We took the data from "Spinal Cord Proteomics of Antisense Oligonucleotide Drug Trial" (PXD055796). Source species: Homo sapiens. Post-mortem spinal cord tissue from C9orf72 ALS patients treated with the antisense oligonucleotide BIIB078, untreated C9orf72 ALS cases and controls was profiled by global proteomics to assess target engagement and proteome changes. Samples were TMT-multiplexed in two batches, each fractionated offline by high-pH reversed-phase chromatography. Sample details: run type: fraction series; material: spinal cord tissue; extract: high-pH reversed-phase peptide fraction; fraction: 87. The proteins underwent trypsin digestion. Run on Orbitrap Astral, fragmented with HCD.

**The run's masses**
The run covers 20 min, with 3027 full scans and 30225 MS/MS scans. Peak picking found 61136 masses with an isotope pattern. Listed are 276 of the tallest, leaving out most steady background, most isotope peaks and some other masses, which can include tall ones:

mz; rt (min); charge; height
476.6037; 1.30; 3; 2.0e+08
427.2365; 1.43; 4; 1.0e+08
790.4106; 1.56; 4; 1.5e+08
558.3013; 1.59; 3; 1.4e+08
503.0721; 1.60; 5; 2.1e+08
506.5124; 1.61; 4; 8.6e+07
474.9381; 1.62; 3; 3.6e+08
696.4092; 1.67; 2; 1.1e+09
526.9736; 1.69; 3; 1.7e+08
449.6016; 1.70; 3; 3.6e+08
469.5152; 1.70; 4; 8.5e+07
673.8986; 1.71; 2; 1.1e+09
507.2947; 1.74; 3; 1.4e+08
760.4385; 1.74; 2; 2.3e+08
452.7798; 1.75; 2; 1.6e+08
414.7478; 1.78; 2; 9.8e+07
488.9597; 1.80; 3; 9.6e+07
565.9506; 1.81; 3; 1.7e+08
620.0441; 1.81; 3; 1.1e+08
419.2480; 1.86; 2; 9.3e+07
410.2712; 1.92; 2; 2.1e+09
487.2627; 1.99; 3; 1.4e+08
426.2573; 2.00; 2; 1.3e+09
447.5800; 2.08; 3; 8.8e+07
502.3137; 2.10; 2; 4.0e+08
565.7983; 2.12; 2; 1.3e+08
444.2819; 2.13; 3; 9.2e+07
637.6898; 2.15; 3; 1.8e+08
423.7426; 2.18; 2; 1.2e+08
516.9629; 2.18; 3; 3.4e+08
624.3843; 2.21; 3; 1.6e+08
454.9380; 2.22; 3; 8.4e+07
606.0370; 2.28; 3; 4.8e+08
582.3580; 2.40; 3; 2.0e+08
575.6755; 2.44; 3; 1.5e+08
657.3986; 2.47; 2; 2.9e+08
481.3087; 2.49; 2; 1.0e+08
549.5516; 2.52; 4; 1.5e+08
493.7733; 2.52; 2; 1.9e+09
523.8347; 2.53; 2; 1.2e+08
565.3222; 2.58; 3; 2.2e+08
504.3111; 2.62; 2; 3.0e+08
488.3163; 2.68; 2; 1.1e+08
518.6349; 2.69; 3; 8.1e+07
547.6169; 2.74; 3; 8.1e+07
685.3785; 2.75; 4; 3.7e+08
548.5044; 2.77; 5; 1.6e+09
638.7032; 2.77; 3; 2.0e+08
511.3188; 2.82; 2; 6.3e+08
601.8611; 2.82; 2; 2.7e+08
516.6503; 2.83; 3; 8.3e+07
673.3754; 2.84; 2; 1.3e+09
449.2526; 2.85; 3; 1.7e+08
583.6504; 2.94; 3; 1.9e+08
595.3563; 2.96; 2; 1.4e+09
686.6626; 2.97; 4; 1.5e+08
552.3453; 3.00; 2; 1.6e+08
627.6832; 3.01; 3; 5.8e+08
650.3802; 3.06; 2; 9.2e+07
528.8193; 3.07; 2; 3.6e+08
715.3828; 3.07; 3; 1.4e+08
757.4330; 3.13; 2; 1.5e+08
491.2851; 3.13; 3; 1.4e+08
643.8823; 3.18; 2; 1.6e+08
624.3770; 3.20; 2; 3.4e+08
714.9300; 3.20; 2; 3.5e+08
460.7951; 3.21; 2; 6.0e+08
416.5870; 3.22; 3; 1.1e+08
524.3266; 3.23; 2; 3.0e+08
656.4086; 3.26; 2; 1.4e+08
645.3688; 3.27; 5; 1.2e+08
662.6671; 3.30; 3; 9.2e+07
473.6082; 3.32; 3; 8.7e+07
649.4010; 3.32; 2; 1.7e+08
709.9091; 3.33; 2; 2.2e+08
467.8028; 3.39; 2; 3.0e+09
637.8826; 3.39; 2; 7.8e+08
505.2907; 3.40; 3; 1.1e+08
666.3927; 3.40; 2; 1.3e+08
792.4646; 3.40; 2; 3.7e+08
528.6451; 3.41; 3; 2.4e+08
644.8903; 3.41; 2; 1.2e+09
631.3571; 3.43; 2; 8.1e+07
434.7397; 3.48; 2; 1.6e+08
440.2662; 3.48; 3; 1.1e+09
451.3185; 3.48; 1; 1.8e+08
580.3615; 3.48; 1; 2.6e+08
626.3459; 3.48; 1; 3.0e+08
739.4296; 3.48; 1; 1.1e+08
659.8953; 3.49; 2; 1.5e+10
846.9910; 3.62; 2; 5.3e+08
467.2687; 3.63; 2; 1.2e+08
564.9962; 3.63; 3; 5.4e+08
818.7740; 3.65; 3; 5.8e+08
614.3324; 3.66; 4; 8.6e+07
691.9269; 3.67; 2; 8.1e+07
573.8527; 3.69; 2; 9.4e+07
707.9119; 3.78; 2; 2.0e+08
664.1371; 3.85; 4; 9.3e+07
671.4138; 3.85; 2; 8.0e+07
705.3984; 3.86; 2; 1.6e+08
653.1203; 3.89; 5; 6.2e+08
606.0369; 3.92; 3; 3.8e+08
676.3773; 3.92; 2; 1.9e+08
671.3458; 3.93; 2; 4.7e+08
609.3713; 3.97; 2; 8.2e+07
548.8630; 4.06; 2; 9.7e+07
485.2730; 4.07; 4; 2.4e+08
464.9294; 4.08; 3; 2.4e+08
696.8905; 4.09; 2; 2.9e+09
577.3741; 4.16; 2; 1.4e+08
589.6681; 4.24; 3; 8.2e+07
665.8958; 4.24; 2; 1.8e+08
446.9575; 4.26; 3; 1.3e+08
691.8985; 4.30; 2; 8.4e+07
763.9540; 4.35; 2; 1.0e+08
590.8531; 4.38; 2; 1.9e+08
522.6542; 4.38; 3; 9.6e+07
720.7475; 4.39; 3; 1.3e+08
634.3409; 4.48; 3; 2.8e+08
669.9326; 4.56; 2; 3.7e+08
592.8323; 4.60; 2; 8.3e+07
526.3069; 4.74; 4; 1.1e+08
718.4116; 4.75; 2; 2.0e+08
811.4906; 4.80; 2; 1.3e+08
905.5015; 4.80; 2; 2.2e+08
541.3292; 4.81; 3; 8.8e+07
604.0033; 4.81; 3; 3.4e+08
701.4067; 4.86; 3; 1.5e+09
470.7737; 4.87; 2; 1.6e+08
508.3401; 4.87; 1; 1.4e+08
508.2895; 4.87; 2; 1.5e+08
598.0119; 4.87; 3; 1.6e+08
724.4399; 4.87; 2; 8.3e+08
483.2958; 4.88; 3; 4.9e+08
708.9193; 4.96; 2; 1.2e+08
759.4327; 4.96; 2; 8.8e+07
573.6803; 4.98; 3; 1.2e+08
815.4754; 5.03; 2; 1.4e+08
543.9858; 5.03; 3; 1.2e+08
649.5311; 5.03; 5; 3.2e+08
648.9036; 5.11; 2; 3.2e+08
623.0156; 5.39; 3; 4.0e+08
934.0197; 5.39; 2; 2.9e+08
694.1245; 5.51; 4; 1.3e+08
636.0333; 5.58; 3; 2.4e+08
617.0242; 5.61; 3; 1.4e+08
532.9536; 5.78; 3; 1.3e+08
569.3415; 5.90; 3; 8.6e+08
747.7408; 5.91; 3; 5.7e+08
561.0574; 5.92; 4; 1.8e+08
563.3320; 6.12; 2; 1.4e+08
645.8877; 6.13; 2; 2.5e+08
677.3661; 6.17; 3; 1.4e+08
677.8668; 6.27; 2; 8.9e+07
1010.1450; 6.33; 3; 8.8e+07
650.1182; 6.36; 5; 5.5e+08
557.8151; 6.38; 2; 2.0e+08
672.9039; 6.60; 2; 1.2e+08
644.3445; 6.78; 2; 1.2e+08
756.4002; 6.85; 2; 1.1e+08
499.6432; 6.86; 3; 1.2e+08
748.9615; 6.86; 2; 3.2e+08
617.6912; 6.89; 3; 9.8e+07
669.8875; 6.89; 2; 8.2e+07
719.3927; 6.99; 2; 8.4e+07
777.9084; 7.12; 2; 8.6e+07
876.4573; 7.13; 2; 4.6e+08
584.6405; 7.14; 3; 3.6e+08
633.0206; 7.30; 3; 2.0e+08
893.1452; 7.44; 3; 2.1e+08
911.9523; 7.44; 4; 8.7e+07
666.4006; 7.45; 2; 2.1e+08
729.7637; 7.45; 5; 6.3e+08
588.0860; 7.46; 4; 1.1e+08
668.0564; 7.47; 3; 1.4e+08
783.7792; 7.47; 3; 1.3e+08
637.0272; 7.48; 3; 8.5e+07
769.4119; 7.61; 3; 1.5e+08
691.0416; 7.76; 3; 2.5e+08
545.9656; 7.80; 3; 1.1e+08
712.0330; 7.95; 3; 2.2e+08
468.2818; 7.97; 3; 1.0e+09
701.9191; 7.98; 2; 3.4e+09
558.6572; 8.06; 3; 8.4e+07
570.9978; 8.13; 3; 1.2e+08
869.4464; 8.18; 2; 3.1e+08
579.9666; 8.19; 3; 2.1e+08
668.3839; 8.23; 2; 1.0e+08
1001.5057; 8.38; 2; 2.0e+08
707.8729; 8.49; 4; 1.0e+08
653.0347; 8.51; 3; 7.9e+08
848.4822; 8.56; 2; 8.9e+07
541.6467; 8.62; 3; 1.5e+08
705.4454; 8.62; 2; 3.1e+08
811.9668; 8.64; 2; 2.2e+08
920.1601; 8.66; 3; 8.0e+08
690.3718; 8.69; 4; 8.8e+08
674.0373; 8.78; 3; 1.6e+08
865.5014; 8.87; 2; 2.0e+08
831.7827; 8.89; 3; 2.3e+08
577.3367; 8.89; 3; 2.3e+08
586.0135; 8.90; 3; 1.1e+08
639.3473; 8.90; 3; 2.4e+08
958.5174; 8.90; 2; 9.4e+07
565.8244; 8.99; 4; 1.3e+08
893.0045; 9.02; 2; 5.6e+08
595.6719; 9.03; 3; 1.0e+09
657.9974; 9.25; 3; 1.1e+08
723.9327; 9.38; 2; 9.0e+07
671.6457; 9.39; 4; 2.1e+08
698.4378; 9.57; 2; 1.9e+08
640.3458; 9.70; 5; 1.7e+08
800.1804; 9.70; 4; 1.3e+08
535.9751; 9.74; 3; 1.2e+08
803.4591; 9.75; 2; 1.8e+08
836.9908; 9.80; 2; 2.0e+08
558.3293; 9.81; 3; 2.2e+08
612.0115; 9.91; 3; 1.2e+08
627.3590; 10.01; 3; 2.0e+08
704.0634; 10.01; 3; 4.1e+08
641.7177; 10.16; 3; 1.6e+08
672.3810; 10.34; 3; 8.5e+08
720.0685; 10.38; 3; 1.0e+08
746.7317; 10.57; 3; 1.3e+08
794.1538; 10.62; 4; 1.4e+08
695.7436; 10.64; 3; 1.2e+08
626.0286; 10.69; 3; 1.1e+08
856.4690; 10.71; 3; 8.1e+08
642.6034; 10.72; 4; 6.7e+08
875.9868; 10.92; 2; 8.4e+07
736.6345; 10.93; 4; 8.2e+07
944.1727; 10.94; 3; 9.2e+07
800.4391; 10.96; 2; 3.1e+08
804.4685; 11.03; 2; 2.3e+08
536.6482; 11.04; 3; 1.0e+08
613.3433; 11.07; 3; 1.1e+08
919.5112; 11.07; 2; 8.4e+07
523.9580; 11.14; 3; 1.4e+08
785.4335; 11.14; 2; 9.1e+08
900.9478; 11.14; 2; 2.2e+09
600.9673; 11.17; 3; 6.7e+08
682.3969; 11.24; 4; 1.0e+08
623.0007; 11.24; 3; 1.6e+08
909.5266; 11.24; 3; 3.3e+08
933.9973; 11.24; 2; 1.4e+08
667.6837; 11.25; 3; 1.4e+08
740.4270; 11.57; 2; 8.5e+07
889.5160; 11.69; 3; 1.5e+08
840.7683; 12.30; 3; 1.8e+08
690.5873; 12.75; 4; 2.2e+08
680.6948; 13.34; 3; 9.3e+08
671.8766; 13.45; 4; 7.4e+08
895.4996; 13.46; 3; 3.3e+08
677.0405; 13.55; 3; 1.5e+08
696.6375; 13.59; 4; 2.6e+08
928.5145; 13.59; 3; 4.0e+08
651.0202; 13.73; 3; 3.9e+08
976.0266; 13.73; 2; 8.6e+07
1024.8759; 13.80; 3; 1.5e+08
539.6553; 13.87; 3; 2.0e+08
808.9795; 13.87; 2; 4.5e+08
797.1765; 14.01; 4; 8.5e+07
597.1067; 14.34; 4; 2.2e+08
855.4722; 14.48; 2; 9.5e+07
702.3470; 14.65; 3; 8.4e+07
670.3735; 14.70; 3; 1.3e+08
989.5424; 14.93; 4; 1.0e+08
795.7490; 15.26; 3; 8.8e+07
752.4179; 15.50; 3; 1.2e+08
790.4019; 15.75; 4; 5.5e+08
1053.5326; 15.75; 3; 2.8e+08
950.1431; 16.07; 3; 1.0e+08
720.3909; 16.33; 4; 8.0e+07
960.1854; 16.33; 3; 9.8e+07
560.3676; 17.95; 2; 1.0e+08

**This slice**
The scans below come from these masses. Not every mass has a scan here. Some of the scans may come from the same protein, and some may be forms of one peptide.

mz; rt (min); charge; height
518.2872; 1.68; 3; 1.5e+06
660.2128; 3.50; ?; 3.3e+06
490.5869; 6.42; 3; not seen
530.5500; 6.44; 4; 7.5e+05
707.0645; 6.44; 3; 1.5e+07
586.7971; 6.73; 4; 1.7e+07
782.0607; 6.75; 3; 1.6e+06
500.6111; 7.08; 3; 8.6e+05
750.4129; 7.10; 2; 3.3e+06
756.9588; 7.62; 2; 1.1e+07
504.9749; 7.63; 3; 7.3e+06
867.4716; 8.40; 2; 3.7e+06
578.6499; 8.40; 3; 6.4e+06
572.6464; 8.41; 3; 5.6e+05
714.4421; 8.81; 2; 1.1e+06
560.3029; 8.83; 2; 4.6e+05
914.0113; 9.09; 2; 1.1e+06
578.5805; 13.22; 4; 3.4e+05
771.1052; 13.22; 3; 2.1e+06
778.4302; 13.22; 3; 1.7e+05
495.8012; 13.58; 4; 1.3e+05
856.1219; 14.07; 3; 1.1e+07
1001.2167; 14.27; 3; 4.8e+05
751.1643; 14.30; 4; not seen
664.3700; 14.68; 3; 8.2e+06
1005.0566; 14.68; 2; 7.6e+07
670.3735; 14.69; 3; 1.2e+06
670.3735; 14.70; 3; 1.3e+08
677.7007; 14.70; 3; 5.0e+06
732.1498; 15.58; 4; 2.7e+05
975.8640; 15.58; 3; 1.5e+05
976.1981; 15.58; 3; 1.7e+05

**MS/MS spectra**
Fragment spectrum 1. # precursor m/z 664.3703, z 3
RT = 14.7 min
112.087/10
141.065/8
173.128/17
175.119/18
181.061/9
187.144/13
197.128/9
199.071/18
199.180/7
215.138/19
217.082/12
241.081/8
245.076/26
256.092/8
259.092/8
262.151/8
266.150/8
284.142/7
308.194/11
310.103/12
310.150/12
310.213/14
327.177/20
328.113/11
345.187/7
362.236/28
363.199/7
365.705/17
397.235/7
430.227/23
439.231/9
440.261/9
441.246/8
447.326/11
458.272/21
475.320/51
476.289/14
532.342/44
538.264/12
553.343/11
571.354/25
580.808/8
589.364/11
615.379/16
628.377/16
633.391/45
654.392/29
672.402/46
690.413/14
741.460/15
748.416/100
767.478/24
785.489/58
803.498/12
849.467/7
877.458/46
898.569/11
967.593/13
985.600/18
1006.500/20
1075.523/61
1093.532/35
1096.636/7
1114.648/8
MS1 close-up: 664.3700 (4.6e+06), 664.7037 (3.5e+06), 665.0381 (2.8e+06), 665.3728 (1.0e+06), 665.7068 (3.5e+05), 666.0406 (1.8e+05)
Top candidate: not identified

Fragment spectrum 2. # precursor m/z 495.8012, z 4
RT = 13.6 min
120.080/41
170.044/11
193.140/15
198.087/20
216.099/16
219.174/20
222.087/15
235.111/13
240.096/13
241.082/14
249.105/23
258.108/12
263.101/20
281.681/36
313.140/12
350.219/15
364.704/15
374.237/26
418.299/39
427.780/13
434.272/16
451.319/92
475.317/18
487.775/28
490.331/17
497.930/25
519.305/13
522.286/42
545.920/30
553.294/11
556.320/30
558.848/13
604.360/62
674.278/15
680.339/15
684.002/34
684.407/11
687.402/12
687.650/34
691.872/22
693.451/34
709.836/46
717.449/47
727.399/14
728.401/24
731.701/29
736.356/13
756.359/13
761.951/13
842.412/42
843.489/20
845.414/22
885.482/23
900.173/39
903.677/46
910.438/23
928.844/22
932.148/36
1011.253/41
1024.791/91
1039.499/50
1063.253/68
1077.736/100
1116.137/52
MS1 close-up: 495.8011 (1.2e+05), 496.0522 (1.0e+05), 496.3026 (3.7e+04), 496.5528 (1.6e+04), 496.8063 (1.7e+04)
Top candidate: (+304.21)-IGELEQSLLLEK(+304.21)
Certainty: very strong
Other candidates: -
Protein: CAP-Gly domain-containing linker protein 2 (CLIP2, Q9UDT6)
Matched peaks: 281.68 -> y2-H2O++, 418.30 -> b1, 451.32 -> y1, 475.32 -> b2, 558.85 -> y7-H2O++, 604.36 -> b3, 693.45 -> y3, 717.45 -> b4

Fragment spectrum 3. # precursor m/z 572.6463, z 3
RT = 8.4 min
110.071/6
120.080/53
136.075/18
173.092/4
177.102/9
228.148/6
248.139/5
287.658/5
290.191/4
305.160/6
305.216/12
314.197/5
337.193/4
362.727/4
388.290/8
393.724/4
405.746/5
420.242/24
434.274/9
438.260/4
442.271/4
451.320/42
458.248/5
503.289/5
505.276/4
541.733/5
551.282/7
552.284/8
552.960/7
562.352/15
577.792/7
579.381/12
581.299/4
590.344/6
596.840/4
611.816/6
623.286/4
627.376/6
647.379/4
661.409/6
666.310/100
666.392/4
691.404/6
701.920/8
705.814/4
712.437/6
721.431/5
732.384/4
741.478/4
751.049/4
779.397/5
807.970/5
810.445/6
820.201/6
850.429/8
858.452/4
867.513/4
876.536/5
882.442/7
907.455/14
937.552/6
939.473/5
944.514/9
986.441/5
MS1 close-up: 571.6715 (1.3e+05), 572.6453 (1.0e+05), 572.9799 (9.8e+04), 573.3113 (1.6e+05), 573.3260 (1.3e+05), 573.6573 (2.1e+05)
Top candidate: (+304.21)-DMDIAGFT(-18.01)QK(+304.21)
Certainty: strong
Other candidates: -
Protein: Unconventional myosin-XVIIIa (MYO18A, Q92614)
Matched peaks: 120.08 -> immonium F, 290.19 -> y2++, 305.22 -> cleaved tag, 420.24 -> b1, 451.32 -> y1, 551.28 -> b2, 562.35 -> y2-NH3, 579.38 -> y2, 666.31 -> b3, 779.40 -> b4, 850.43 -> b5, 907.46 -> b6, 937.55 -> y6

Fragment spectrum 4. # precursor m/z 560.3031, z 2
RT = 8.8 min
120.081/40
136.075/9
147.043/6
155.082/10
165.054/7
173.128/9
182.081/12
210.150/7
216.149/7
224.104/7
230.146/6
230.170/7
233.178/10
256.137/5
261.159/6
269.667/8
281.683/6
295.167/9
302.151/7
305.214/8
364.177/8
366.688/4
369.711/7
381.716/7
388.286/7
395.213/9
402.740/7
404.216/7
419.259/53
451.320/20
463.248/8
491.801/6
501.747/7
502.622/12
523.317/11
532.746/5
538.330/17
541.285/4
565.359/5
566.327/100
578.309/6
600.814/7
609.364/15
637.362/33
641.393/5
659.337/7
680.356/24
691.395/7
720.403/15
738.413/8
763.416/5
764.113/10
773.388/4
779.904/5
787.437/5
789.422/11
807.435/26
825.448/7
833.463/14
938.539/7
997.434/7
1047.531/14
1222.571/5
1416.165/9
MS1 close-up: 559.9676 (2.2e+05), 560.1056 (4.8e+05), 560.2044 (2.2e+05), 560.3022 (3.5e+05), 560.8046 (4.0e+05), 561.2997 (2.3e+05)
Top candidate: (+304.21)-NFATSLY
Certainty: very strong
Other candidates: -
Protein: Annexin A5 (ANXA5, P08758)
Matched peaks: 120.08 -> immonium F, 136.08 -> immonium Y, 182.08 -> y1, 295.17 -> y2, 305.21 -> cleaved tag, 419.26 -> b1, 538.33 -> a2, 566.33 -> b2, 609.36 -> a3, 637.36 -> b3, 720.40 -> b4-H2O, 738.41 -> b4, 807.44 -> b5-H2O, 825.45 -> b5, 938.54 -> b6

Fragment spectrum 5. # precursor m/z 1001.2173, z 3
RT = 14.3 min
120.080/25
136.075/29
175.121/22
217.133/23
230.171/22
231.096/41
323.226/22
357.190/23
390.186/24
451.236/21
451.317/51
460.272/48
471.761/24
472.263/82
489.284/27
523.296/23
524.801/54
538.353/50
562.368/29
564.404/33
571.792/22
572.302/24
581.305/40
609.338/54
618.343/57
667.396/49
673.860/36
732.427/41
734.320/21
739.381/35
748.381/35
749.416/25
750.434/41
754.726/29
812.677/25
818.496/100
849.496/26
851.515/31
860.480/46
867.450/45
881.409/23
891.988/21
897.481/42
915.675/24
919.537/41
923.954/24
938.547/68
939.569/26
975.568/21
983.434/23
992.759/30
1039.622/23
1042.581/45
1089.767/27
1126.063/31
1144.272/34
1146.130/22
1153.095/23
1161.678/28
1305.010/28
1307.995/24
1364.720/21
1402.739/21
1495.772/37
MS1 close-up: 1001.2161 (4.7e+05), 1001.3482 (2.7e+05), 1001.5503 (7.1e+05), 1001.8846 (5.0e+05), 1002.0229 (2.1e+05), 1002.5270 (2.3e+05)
Top candidate: (+304.21)-EVTALTSQTEMLRAQVSALESK(+304.21) selected as M+1
Certainty: weak
Other candidates: (+304.21)-EVTALTSQTEMLRAQ(+0.98)VSALESK(+304.21) - weak
Deamidation and a 13C precursor both add about 1 Da.
Protein: CAP-Gly domain-containing linker protein 2 (CLIP2, Q9UDT6)
Matched peaks (top candidate): 451.32 -> y1, 538.35 -> y2, 667.40 -> y3, 818.50 -> b5, 851.52 -> y5, 919.54 -> b6, 938.55 -> y6, 1364.72 -> b10, 1495.77 -> b11

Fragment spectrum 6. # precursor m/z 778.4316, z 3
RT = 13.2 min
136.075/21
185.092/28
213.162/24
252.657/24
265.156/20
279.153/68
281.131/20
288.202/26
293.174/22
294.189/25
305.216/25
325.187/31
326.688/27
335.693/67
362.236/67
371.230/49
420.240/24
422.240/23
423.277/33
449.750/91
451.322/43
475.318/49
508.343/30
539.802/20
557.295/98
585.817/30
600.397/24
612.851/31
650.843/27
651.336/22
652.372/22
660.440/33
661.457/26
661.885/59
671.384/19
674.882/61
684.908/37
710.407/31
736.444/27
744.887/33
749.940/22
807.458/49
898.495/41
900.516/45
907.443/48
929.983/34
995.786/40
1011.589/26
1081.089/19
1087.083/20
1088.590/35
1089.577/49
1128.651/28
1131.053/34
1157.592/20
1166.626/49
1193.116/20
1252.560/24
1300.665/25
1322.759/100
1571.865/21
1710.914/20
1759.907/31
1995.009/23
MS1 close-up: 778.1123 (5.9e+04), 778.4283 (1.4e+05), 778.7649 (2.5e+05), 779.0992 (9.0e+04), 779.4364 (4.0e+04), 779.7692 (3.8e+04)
Top candidate: (+304.21)-GLVPTDYVEILPSDGK(+304.21) and a sodium ion in place of a proton (+21.982 Da), position not fixed by the fragments
Certainty: strong
Other candidates: -
Protein: Sorting nexin-9 (SNX9, Q9Y5X1)
Matched peaks: 136.08 -> immonium Y, 305.22 -> cleaved tag, 362.24 -> b1, 451.32 -> y1, 475.32 -> b2, 508.34 -> y2, 710.41 -> y4, 807.46 -> y5, 929.98 -> y14++, 1166.63 -> y8-H2O, 1300.67 -> b9, 1710.91 -> b13, 1759.91 -> y13

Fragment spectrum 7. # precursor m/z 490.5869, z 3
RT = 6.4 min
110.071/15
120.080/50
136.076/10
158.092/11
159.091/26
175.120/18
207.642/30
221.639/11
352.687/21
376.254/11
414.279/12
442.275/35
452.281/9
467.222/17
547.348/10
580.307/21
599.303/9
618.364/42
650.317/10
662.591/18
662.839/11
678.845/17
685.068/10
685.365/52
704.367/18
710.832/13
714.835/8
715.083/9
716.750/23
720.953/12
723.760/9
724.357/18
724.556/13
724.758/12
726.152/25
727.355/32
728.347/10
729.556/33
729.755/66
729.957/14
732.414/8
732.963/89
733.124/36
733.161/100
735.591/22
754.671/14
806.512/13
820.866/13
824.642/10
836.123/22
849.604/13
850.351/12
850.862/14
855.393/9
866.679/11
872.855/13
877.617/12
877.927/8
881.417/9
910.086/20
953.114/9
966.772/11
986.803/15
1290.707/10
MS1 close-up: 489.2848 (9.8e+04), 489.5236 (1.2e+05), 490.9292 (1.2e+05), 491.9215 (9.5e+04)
Top candidate: (+304.21)-HFDWLYER
Certainty: very strong
Other candidates: -
Protein: Sorting nexin-9 (SNX9, Q9Y5X1)
Matched peaks: 110.07 -> immonium H, 120.08 -> immonium F, 136.08 -> immonium Y, 158.09 -> y1-NH3, 159.09 -> immonium W, 175.12 -> y1, 221.64 -> b1++, 352.69 -> b3++, 414.28 -> a1, 442.28 -> b1, 467.22 -> y3, 580.31 -> y4, 704.37 -> b3, 881.42 -> y6

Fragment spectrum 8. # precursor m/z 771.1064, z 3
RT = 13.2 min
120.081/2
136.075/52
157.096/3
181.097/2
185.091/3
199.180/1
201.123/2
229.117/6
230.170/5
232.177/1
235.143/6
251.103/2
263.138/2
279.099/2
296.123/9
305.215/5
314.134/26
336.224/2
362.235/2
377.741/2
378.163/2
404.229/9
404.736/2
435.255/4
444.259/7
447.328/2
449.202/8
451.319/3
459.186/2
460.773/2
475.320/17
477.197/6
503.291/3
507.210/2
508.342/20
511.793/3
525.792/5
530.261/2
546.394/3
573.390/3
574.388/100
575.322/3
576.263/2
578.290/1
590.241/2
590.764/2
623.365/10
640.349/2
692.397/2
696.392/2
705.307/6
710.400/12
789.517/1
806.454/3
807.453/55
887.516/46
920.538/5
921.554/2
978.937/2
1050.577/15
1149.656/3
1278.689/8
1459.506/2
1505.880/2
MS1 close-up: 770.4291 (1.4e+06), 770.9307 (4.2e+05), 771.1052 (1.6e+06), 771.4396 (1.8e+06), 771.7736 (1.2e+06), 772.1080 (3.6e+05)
Relative to scan 6, this peptide measures about 21.98 Da lighter. Recurring here: scan 6's b1, b2, y1, y2, y4 and y5. Shifted by that mass: scan 6's b9 to 1278.69.
Top candidate: (+304.21)-GLVPTDYVEILPSDGK(+304.21)
Certainty: very strong
Other candidates: -
Protein: Sorting nexin-9 (SNX9, Q9Y5X1)
Matched peaks: 136.08 -> immonium Y, 157.10 -> int. PS-CO, 185.09 -> int. PS, 201.12 -> int. VE-CO, 229.12 -> int. VE, 235.14 -> int. YV-CO, 251.10 -> int. DY-CO, 263.14 -> int. YV, 279.10 -> int. DY, 296.12 -> int. PTD-H2O, 305.22 -> cleaved tag, 314.13 -> int. PTD, 362.24 -> b1, 378.16 -> int. DYV, 404.23 -> y5++, 447.33 -> a2, 451.32 -> y1, 460.77 -> y6++, 475.32 -> b2, 477.20 -> int. PTDY, 507.21 -> int. DYVE, 508.34 -> y2, 546.39 -> a3, 574.39 -> b3, 576.26 -> int. PTDYV, 623.37 -> y3, 705.31 -> int. PTDYVE, 710.40 -> y4, 807.45 -> y5, 887.52 -> b6, 920.54 -> y6, 1050.58 -> b7, 1149.66 -> b8, 1278.69 -> b9

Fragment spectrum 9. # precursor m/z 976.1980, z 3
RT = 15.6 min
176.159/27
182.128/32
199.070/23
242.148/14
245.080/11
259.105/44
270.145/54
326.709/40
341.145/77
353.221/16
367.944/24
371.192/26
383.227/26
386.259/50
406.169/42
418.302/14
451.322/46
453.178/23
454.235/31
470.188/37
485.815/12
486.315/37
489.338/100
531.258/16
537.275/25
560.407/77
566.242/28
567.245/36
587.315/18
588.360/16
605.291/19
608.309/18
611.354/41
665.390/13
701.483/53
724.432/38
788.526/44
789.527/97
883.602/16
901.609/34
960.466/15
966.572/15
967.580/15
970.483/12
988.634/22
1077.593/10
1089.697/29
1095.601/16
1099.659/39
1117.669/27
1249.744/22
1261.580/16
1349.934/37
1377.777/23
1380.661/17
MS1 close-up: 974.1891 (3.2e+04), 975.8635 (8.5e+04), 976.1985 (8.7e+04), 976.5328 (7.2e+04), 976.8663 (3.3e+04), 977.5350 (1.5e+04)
Top candidate: (+304.21)-IAVLSLSEMEPQDLELELC(+57.02)K(+304.21) selected as M+1
Certainty: very strong
Other candidates: -
Protein: Phosphatidylinositide phosphatase SAC2 (INPP5F, Q9Y2H2)
Matched peaks: 341.15 -> int. PQD, 418.30 -> b1, 451.32 -> y1, 454.24 -> int. PQDL, 470.19 -> int. EPQD, 489.34 -> b2, 560.41 -> a3, 611.35 -> y2, 701.48 -> b4, 724.43 -> y3, 788.53 -> b5, 789.53 -> b5 13C, 883.60 -> b6-H2O, 901.61 -> b6, 960.47 -> y13-H2O++, 966.57 -> y5, 967.58 -> y5 13C, 988.63 -> b7, 1077.59 -> y6-H2O, 1095.60 -> y6, 1099.66 -> b8-H2O, 1117.67 -> b8, 1377.78 -> b10

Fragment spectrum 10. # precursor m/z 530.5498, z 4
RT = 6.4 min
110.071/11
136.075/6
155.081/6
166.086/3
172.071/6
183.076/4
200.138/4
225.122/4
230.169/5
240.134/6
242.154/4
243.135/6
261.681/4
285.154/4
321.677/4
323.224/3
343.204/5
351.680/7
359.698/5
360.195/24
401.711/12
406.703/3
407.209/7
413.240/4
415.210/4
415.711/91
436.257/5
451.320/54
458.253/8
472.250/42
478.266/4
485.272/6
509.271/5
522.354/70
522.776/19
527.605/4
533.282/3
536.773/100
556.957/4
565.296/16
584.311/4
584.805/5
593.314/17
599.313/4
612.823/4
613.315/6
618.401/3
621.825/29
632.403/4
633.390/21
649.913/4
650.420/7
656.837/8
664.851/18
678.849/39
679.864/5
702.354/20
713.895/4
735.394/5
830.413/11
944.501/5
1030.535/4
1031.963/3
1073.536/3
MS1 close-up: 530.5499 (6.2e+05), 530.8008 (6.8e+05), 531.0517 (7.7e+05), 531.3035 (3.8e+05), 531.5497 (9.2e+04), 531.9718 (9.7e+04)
Top candidate: (+304.21)-MEHQLELGNLQAK(+304.21)
Certainty: very strong
Other candidates: -
Protein: CAP-Gly domain-containing linker protein 2 (CLIP2, Q9UDT6)
Matched peaks: 110.07 -> immonium H, 172.07 -> int. GN, 225.12 -> int. LE-H2O, 243.14 -> int. LE, 261.68 -> y2++, 285.15 -> int. LGN, 351.68 -> b3++, 406.70 -> b4-H2O++, 413.24 -> int. LELG, 415.71 -> b4++, 436.26 -> b1, 451.32 -> y1, 472.25 -> b5++, 522.35 -> y2, 536.77 -> b6++, 565.30 -> b2, 584.31 -> b7-H2O++, 584.81 -> b7-NH3++, 593.31 -> b7++, 612.82 -> b8-H2O++, 613.32 -> b8-NH3++, 621.83 -> b8++, 632.40 -> y3-H2O, 633.39 -> y3-NH3, 650.42 -> y3, 678.85 -> b9++, 702.35 -> b3, 735.39 -> b10++, 830.41 -> b4

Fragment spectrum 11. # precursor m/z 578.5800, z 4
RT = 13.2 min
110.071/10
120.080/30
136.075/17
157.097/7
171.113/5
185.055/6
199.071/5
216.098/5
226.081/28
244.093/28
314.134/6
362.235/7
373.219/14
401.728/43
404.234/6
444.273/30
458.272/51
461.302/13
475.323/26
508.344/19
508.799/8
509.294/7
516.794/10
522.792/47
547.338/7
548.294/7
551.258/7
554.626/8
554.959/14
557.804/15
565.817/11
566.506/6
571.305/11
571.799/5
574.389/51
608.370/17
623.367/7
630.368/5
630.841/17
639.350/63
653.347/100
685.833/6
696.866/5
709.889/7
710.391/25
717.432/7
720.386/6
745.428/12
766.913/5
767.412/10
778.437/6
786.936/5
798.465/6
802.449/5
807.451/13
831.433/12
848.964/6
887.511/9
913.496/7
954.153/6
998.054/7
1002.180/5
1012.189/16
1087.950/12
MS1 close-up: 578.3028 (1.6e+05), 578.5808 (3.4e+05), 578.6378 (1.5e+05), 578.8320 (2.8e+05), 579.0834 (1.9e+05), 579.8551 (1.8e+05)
The same neutral mass as scan 8, in a different charge state and at about the same time. Shared peaks include scan 8's b2, b3, b6, y2, y3, y4, y5 and y5++.
Top candidate: (+304.21)-GLVPTDYVEILPSDGK(+304.21)
Certainty: very strong
Other candidates: -
Protein: Sorting nexin-9 (SNX9, Q9Y5X1)
Matched peaks: 136.08 -> immonium Y, 362.24 -> b1, 404.23 -> y5++, 475.32 -> b2, 508.34 -> y2, 508.80 -> y7-NH3++, 574.39 -> b3, 623.37 -> y3, 710.39 -> y4, 807.45 -> y5, 887.51 -> b6

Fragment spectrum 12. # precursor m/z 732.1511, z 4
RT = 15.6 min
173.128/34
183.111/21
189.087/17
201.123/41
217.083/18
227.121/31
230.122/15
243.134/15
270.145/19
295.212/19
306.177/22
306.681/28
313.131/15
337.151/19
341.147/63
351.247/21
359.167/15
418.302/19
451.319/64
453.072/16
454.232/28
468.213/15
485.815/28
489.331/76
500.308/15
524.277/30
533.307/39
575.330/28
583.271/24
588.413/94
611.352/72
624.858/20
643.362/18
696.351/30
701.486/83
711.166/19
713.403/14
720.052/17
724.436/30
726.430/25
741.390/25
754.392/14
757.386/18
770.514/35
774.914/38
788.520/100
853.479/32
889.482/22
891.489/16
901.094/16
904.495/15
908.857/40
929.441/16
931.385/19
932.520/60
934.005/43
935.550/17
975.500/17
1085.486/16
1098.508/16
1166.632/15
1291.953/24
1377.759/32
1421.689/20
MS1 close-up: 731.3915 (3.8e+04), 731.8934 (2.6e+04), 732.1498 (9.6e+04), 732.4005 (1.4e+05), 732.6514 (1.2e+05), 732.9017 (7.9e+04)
Top candidate: (+304.21)-IAVLSLSEMEPQDLELELC(+57.02)K(+304.21)
Certainty: very strong
Other candidates: -
Protein: Phosphatidylinositide phosphatase SAC2 (INPP5F, Q9Y2H2)
Matched peaks: 306.18 -> y2++, 341.15 -> int. PQD, 418.30 -> b1, 451.32 -> y1, 454.23 -> int. PQDL, 489.33 -> b2, 583.27 -> int. PQDLE, 588.41 -> b3, 611.35 -> y2, 696.35 -> int. PQDLEL, 701.49 -> b4, 724.44 -> y3, 770.51 -> b5-H2O, 774.91 -> y10++, 788.52 -> b5, 853.48 -> y4, 1377.76 -> b10

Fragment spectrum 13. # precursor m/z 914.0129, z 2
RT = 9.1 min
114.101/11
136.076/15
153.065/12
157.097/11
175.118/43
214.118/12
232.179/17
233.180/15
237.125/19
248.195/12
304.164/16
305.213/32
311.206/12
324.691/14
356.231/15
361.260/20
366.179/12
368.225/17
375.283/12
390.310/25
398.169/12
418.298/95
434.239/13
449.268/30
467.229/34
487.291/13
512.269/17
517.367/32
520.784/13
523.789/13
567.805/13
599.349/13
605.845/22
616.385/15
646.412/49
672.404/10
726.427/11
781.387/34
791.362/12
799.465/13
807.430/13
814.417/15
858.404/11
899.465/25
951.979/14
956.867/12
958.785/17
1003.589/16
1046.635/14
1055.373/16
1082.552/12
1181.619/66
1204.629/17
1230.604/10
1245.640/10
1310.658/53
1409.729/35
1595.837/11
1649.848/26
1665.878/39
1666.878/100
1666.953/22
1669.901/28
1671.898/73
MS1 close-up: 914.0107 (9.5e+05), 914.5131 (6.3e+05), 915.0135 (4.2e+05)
Top candidate: (+304.21)-LVEVSTIGGVTYER
Certainty: very strong
Other candidates: -
Protein: Gastrotropin (FABP6, P51161)
Matched peaks: 136.08 -> immonium Y, 175.12 -> y1, 214.12 -> int. GGV, 304.16 -> y2, 305.21 -> cleaved tag, 390.31 -> a1, 418.30 -> b1, 467.23 -> y3, 517.37 -> b2, 646.41 -> b3, 781.39 -> y7, 1046.64 -> b7, 1082.55 -> y10, 1181.62 -> y11, 1310.66 -> y12, 1409.73 -> y13

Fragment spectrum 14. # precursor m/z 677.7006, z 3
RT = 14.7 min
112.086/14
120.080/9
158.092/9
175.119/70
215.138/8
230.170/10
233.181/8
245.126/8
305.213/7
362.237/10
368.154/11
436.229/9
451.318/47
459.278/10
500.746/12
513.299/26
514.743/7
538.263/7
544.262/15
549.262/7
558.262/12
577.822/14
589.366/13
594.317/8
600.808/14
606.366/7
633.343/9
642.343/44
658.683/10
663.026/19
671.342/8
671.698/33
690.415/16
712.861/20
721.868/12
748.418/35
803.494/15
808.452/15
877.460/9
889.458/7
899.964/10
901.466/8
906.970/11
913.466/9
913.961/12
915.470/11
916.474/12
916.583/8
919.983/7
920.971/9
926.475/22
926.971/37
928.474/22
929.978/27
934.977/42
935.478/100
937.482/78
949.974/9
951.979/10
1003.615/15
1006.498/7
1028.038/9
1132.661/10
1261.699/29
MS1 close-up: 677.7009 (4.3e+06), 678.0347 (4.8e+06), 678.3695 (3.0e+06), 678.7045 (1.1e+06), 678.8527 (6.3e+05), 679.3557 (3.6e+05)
Top candidate: no peptide assigned

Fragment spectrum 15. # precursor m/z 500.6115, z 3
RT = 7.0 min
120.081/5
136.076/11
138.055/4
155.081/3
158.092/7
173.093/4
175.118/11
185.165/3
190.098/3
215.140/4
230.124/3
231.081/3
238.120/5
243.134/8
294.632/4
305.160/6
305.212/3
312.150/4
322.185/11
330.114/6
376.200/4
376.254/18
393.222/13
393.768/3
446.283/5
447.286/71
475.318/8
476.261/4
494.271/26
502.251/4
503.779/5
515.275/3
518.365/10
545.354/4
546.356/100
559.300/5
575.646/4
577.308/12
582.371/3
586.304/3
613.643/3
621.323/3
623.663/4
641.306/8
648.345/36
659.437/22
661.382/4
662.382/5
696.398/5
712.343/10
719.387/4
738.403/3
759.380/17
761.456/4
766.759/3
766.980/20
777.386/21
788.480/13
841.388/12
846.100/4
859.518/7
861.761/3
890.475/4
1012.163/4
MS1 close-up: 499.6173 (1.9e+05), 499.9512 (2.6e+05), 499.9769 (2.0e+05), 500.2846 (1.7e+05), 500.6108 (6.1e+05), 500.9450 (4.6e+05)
Top candidate: (+304.21)-AAVLEAM(+15.99)TAFR
Certainty: very strong
Other candidates: -
Protein: Delta-aminolevulinic acid dehydratase (ALAD, P13716)
Matched peaks: 120.08 -> immonium F, 155.08 -> int. TA-H2O, 158.09 -> y1-NH3, 173.09 -> int. TA, 175.12 -> y1, 215.14 -> int. LE-CO, 243.13 -> int. LE, 305.16 -> y2-NH3, 305.21 -> cleaved tag, 312.15 -> y5-H2O++, 322.19 -> y2, 376.20 -> y3-NH3, 376.25 -> b1, 393.22 -> y3, 447.29 -> b2, 476.26 -> y4-H2O, 494.27 -> y4, 518.37 -> a3, 546.36 -> b3, 577.31 -> y5-CH4SO, 641.31 -> y5, 648.35 -> y6-CH4SO, 659.44 -> b4, 712.34 -> y6, 777.39 -> y7-CH4SO, 788.48 -> b5, 841.39 -> y7, 859.52 -> b6, 890.48 -> y8-CH4SO

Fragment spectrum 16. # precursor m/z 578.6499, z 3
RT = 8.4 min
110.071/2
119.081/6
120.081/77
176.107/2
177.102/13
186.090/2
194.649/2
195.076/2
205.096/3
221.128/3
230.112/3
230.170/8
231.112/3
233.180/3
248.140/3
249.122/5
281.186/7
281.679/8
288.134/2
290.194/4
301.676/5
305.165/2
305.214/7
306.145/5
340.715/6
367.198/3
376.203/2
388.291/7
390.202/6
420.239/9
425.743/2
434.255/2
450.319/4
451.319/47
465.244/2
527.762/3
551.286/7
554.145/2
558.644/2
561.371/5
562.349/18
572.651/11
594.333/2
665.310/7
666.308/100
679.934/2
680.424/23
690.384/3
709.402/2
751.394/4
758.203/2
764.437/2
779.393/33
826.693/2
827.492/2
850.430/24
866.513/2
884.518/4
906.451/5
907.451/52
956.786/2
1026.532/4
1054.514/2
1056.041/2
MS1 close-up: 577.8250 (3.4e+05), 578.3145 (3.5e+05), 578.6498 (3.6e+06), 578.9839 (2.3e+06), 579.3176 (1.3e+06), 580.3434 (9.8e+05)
Compared with scan 3, the neutral mass is about 18.01 Da heavier. The peaks in common include that scan's b1, b2, b3, b4, b5, b6, y1 and y2++.
Top candidate: (+304.21)-DMDIAGFTQK(+304.21)
Certainty: very strong
Other candidates: -
Protein: Unconventional myosin-XVIIIa (MYO18A, Q92614)
Matched peaks: 120.08 -> immonium F, 177.10 -> int. GF-CO, 205.10 -> int. GF, 221.13 -> int. FT-CO, 230.11 -> int. TQ, 231.11 -> int. FT-H2O, 249.12 -> int. FT, 281.68 -> y2-NH3++, 288.13 -> int. GFT-H2O, 290.19 -> y2++, 305.21 -> cleaved tag, 306.15 -> int. GFT, 340.72 -> y3++, 420.24 -> b1, 451.32 -> y1, 551.29 -> b2, 561.37 -> y2-H2O, 562.35 -> y2-NH3, 572.65 -> precursor-H2O+++, 666.31 -> b3, 680.42 -> y3, 751.39 -> a4, 779.39 -> b4, 827.49 -> y4, 850.43 -> b5, 866.51 -> y5-H2O, 884.52 -> y5, 907.45 -> b6, 1054.51 -> b7

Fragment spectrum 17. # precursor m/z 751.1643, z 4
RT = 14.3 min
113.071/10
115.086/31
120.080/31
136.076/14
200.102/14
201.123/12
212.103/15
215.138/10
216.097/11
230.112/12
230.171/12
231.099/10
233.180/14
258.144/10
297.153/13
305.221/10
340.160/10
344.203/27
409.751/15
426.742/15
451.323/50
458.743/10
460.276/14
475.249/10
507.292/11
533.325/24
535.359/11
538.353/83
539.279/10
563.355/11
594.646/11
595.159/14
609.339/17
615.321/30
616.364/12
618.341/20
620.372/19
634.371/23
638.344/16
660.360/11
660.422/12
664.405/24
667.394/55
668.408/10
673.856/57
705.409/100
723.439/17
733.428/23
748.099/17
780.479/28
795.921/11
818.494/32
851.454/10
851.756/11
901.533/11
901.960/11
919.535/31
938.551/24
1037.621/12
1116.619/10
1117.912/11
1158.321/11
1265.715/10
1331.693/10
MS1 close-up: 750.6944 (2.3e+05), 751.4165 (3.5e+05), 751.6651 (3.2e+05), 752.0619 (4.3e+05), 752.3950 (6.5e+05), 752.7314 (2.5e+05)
Top candidate: (+304.21)-EVTALTSQTEMLRAQ(+0.98)VSALESK(+304.21)
Certainty: moderate
Other candidates: (+304.21)-EVTALTSQTEMLRAQVSALESK(+304.21) selected as M+1 - very weak
Deamidation and a 13C precursor both add about 1 Da.
Protein: CAP-Gly domain-containing linker protein 2 (CLIP2, Q9UDT6)
Matched peaks (top candidate): 258.14 -> int. VSA, 451.32 -> y1, 533.33 -> b2, 538.35 -> y2, 616.36 -> b3-H2O, 634.37 -> b3, 667.39 -> y3, 705.41 -> b4, 780.48 -> y4, 818.49 -> b5, 901.53 -> b6-H2O, 919.54 -> b6, 938.55 -> y6, 1037.62 -> y7, 1116.62 -> b8-H2O

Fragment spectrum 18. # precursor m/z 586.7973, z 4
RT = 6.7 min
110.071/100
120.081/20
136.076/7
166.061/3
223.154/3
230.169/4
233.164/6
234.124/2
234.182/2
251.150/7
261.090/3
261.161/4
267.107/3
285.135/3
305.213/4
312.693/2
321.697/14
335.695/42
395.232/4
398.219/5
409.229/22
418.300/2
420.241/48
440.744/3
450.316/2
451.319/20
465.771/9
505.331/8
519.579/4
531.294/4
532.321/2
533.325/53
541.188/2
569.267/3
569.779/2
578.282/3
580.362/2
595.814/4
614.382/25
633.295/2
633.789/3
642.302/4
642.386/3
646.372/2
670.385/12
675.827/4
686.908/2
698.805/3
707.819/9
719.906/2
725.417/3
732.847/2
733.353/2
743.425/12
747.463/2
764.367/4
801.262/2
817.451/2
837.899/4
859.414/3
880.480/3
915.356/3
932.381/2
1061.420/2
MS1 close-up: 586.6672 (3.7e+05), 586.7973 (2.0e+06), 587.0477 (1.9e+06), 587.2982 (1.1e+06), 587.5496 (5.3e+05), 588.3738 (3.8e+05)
Top candidate: (+304.21)-DLHFLMEC(+57.02)NHEYK(+304.21)
Certainty: very strong
Other candidates: -
Protein: Sorting nexin-9 (SNX9, Q9Y5X1)
Matched peaks: 110.07 -> immonium H, 120.08 -> immonium F, 136.08 -> immonium Y, 223.15 -> int. LH-CO, 233.16 -> int. FL-CO, 251.15 -> int. LH, 261.09 -> int. ME, 261.16 -> int. FL, 267.11 -> int. HE, 285.14 -> int. HF, 305.21 -> cleaved tag, 335.70 -> b3++, 398.22 -> int. LHF, 409.23 -> b4++, 420.24 -> b1, 440.74 -> y4++, 451.32 -> y1, 465.77 -> b5++, 505.33 -> a2, 531.29 -> b6++, 533.33 -> b2, 569.27 -> y6-NH3++, 595.81 -> b7++, 614.38 -> y2, 633.30 -> y7-H2O++, 633.79 -> y7-NH3++, 642.30 -> y7++, 642.39 -> a3, 670.39 -> b3, 675.83 -> b8++, 707.82 -> y8++, 725.42 -> y3-H2O, 732.85 -> b9++, 733.35 -> b9++ 13C, 743.43 -> y3, 764.37 -> y9++, 817.45 -> b4, 837.90 -> y10++, 880.48 -> y4

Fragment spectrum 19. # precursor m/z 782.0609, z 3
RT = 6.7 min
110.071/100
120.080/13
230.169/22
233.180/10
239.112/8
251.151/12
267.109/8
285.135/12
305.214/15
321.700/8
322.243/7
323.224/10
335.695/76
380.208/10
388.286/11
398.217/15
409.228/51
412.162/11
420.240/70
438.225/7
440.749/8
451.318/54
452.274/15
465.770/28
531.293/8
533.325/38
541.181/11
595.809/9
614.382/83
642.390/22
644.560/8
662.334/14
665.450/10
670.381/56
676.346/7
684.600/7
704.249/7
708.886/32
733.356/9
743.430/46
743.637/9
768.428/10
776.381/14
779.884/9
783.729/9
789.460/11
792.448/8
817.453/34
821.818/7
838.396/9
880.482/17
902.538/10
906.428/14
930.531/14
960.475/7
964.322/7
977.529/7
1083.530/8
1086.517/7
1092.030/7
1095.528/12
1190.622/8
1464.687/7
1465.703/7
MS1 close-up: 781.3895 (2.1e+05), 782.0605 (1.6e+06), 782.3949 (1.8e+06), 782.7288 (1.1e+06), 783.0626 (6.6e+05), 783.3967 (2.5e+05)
The same neutral mass as scan 18, at another charge and at about the same time. The peaks in common include scan 18's b5++, b6++, b7++, y1, y2, y3, y4 and y4++.
Top candidate: (+304.21)-DLHFLMEC(+57.02)NHEYK(+304.21)
Certainty: very strong
Other candidates: -
Protein: Sorting nexin-9 (SNX9, Q9Y5X1)
Matched peaks: 110.07 -> immonium H, 120.08 -> immonium F, 239.11 -> int. HE-CO, 251.15 -> int. LH, 267.11 -> int. HE, 285.14 -> int. HF, 305.21 -> cleaved tag, 335.70 -> b3++, 398.22 -> int. LHF, 409.23 -> b4++, 420.24 -> b1, 440.75 -> y4++, 451.32 -> y1, 465.77 -> b5++, 531.29 -> b6++, 533.33 -> b2, 541.18 -> int. EC(+57.02)NH, 595.81 -> b7++, 614.38 -> y2, 642.39 -> a3, 670.38 -> b3, 743.43 -> y3, 776.38 -> precursor-NH3+++, 789.46 -> a4, 817.45 -> b4, 880.48 -> y4, 902.54 -> a5, 906.43 -> y11++, 930.53 -> b5, 1190.62 -> b7, 1464.69 -> b9

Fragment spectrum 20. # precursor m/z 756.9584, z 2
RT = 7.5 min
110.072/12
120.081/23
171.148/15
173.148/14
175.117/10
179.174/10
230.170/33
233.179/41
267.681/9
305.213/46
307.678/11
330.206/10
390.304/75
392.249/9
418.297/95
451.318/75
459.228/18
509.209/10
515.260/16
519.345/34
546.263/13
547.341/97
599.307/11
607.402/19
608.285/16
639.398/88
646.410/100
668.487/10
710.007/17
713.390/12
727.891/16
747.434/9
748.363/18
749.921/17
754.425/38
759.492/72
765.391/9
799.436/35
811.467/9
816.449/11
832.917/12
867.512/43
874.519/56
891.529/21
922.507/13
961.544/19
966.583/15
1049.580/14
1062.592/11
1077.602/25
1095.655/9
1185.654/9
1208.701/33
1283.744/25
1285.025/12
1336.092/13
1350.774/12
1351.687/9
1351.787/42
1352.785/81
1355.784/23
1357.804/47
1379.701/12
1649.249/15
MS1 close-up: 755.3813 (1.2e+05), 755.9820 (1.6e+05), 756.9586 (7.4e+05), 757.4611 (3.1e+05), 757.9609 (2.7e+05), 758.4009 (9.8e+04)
Top candidate: (+304.21)-LEVLDSTK(+304.21)
Certainty: very strong
Other candidates: -
Protein: Cytochrome b-c1 complex subunit Rieske, mitochondrial (UQCRFS1, P47985) (or a close relative)
Matched peaks: 305.21 -> cleaved tag, 390.30 -> a1, 418.30 -> b1, 451.32 -> y1, 519.35 -> a2, 547.34 -> b2, 639.40 -> y3, 646.41 -> b3, 754.43 -> y4, 759.49 -> b4, 867.51 -> y5, 874.52 -> b5, 961.54 -> b6, 966.58 -> y6, 1062.59 -> b7, 1077.60 -> y7-H2O

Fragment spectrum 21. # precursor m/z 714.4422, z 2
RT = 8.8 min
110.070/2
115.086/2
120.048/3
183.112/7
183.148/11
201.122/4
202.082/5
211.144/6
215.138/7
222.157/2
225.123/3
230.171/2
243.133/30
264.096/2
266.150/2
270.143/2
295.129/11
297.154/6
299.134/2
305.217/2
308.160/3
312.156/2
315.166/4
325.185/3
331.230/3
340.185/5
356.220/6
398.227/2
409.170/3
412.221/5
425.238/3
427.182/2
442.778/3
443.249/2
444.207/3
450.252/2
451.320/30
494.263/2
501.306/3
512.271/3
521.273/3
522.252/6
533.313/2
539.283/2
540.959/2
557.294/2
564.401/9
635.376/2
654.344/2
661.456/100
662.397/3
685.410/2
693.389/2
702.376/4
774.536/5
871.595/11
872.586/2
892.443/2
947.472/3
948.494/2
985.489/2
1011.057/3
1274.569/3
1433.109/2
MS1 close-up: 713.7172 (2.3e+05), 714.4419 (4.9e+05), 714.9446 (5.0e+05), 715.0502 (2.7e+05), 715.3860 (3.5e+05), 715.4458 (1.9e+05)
Top candidate: LEISNPIPIK(+304.21)
Certainty: very strong
Other candidates: -
Protein: Unconventional myosin-XVIIIa (MYO18A, Q92614)
Matched peaks: 183.11 -> int. IS-H2O, 183.15 -> int. PI-CO, 201.12 -> int. IS, 202.08 -> int. SN, 211.14 -> int. PI, 215.14 -> a2, 225.12 -> b2-H2O, 243.13 -> b2, 297.15 -> int. ISN-H2O, 299.13 -> int. SNP, 315.17 -> int. ISN, 325.19 -> int. NPI, 356.22 -> b3, 412.22 -> int. ISNP, 425.24 -> b4-H2O, 443.25 -> b4, 444.21 -> int. EISN, 451.32 -> y1, 539.28 -> b5-H2O, 557.29 -> b5, 564.40 -> y2, 654.34 -> b6, 661.46 -> y3, 774.54 -> y4, 871.60 -> y5

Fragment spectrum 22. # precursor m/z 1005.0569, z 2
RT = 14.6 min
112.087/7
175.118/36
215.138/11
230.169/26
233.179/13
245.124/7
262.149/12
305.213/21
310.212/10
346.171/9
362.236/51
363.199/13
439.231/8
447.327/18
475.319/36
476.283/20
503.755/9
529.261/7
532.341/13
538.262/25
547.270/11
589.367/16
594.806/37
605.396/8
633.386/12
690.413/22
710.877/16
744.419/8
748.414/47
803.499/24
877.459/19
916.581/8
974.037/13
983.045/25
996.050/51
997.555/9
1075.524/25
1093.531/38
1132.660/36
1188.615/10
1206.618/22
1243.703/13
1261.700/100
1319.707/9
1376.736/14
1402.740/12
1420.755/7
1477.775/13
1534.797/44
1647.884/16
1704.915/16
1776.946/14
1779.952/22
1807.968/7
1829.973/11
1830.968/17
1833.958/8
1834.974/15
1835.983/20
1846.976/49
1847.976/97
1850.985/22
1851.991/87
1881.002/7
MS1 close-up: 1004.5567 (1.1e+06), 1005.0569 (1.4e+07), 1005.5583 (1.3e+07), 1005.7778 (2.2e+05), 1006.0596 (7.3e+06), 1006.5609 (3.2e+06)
Top candidate: (+304.21)-GLGTDEESILTLLTSR
Certainty: very strong
Other candidates: -
Protein: Annexin A5 (ANXA5, P08758)
Matched peaks: 112.09 -> immonium R-NH3, 175.12 -> y1, 215.14 -> int. LT, 245.12 -> y2-NH3, 262.15 -> y2, 305.21 -> cleaved tag, 346.17 -> y3-NH3, 362.24 -> b1, 363.20 -> y3, 447.33 -> a2, 475.32 -> b2, 476.28 -> y4, 532.34 -> b3, 589.37 -> y5, 605.40 -> a4, 633.39 -> b4, 690.41 -> y6, 748.41 -> b5, 803.50 -> y7, 877.46 -> b6, 916.58 -> y8, 996.05 -> precursor-H2O++, 1075.52 -> b8-H2O, 1093.53 -> b8, 1132.66 -> y10, 1188.62 -> b9-H2O, 1206.62 -> b9, 1243.70 -> y11-H2O, 1261.70 -> y11, 1319.71 -> b10, 1376.74 -> y12, 1402.74 -> b11-H2O, 1420.76 -> b11, 1477.78 -> y13, 1534.80 -> y14, 1647.88 -> y15, 1834.97 -> b15, 1835.98 -> b15 13C

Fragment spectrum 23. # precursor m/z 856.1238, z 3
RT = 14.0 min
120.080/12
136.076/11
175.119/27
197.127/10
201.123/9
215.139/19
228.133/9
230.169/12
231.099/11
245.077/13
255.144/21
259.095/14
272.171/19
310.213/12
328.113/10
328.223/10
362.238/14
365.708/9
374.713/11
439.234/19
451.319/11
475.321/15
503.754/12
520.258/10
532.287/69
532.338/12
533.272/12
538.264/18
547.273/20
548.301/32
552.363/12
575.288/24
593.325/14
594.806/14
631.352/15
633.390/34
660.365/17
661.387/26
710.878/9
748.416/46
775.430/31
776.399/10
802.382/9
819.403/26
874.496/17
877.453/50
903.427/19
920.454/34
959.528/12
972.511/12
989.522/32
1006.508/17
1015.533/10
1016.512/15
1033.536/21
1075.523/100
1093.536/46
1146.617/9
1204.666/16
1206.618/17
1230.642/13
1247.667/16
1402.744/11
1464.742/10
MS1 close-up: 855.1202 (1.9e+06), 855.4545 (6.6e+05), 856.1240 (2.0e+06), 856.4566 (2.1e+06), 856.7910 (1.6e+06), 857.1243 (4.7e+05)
Against scan 22, the neutral mass is about 557.25 Da heavier. Recurring here: that scan's b2, b3, b4, b5, b6, b8, b9 and y1. Shifted by that mass: scan 22's y2 to 819.40 (y7 here), y3 to 920.45 (y8 here), y4 to 1033.54 (y9 here), y5 to 1146.62 (y10 here), y6 to 1247.67 (y11 here).
Top candidate: (+304.21)-GLGTDEESILTLLTSR(+0.98)SNAQR
Certainty: strong
Other candidates: -
Protein: Annexin A5 (ANXA5, P08758)
Matched peaks: 175.12 -> y1, 197.13 -> int. LT-H2O, 201.12 -> int. SI, 215.14 -> int. LT, 245.08 -> int. DE, 310.21 -> int. ILT-H2O, 328.22 -> int. ILT, 362.24 -> b1, 475.32 -> b2, 532.34 -> b3, 575.29 -> y5, 633.39 -> b4, 748.42 -> b5, 802.38 -> y7-NH3, 819.40 -> y7, 877.45 -> b6, 903.43 -> y8-NH3, 920.45 -> y8, 1006.51 -> b7, 1015.53 -> y9-H2O, 1016.51 -> y9-NH3, 1033.54 -> y9, 1075.52 -> b8-H2O, 1093.54 -> b8, 1146.62 -> y10, 1206.62 -> b9, 1230.64 -> y11-NH3, 1247.67 -> y11, 1402.74 -> b11-H2O

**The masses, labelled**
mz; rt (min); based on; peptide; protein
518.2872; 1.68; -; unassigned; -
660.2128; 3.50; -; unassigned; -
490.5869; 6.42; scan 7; (+304.21)-HFDWLYER; SNX9
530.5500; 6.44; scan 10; (+304.21)-MEHQLELGNLQAK(+304.21); CLIP2
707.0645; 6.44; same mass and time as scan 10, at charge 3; (+304.21)-MEHQLELGNLQAK(+304.21); CLIP2
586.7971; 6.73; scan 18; (+304.21)-DLHFLMEC(+57.02)NHEYK(+304.21); SNX9
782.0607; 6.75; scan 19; (+304.21)-DLHFLMEC(+57.02)NHEYK(+304.21); SNX9
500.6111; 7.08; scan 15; (+304.21)-AAVLEAM(+15.99)TAFR; ALAD
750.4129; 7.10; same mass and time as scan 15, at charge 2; (+304.21)-AAVLEAM(+15.99)TAFR; ALAD
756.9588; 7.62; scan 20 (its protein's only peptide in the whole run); (+304.21)-LEVLDSTK(+304.21); UQCRFS1 (or a close relative) (rests on one peptide)
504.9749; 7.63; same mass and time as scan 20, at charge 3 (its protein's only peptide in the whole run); (+304.21)-LEVLDSTK(+304.21); UQCRFS1 (or a close relative) (rests on one peptide)
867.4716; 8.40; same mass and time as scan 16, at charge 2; (+304.21)-DMDIAGFTQK(+304.21); MYO18A
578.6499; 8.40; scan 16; (+304.21)-DMDIAGFTQK(+304.21); MYO18A
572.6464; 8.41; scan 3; (+304.21)-DMDIAGFT(-18.01)QK(+304.21); MYO18A
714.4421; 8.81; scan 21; LEISNPIPIK(+304.21); MYO18A
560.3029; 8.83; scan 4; (+304.21)-NFATSLY; ANXA5
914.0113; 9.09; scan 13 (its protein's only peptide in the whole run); (+304.21)-LVEVSTIGGVTYER; FABP6 (rests on one peptide)
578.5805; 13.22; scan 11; (+304.21)-GLVPTDYVEILPSDGK(+304.21); SNX9
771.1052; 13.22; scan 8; (+304.21)-GLVPTDYVEILPSDGK(+304.21); SNX9
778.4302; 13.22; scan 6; (+304.21)-GLVPTDYVEILPSDGK(+304.21), carrying a sodium ion in place of a proton (+21.982 Da) at an undetermined site; SNX9
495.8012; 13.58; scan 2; (+304.21)-IGELEQSLLLEK(+304.21); CLIP2
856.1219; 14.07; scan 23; (+304.21)-GLGTDEESILTLLTSR(+0.98)SNAQR; ANXA5
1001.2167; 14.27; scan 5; (+304.21)-EVTALTSQTEMLRAQVSALESK(+304.21) selected as M+1 (uncertain); CLIP2
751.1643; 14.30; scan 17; (+304.21)-EVTALTSQTEMLRAQ(+0.98)VSALESK(+304.21) (uncertain); CLIP2
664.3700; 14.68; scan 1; unassigned; -
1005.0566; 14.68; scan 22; (+304.21)-GLGTDEESILTLLTSR; ANXA5
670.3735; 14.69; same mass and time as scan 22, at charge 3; (+304.21)-GLGTDEESILTLLTSR; ANXA5
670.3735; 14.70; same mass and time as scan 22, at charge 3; (+304.21)-GLGTDEESILTLLTSR; ANXA5
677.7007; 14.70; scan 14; unassigned; -
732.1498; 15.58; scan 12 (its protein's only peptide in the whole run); (+304.21)-IAVLSLSEMEPQDLELELC(+57.02)K(+304.21); INPP5F (rests on one peptide)
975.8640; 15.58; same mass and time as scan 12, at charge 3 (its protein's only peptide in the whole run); (+304.21)-IAVLSLSEMEPQDLELELC(+57.02)K(+304.21); INPP5F (rests on one peptide)
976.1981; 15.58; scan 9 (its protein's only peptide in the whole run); (+304.21)-IAVLSLSEMEPQDLELELC(+57.02)K(+304.21) selected as M+1; INPP5F (rests on one peptide)

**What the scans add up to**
- Scans 2, 5, 10 and 17: 3 peptides of CAP-Gly domain-containing linker protein 2 (CLIP2, Q9UDT6). These scans cover residues 470-481, 658-670 and 838-859 of its 1046 residues.
- Scans 3, 16 and 21: 2 peptides of Unconventional myosin-XVIIIa (MYO18A, Q92614). These scans cover residues 60-69 and 1506-1515 of its 2054 residues.
- Scans 4, 22 and 23: 3 peptides of Annexin A5 (ANXA5, P08758). These scans cover residues 30-50 and 291-297 of its 320 residues.
- Scans 6, 7, 8, 11, 18 and 19: 3 peptides of Sorting nexin-9 (SNX9, Q9Y5X1). These scans cover residues 50-65, 289-296 and 485-497 of its 595 residues.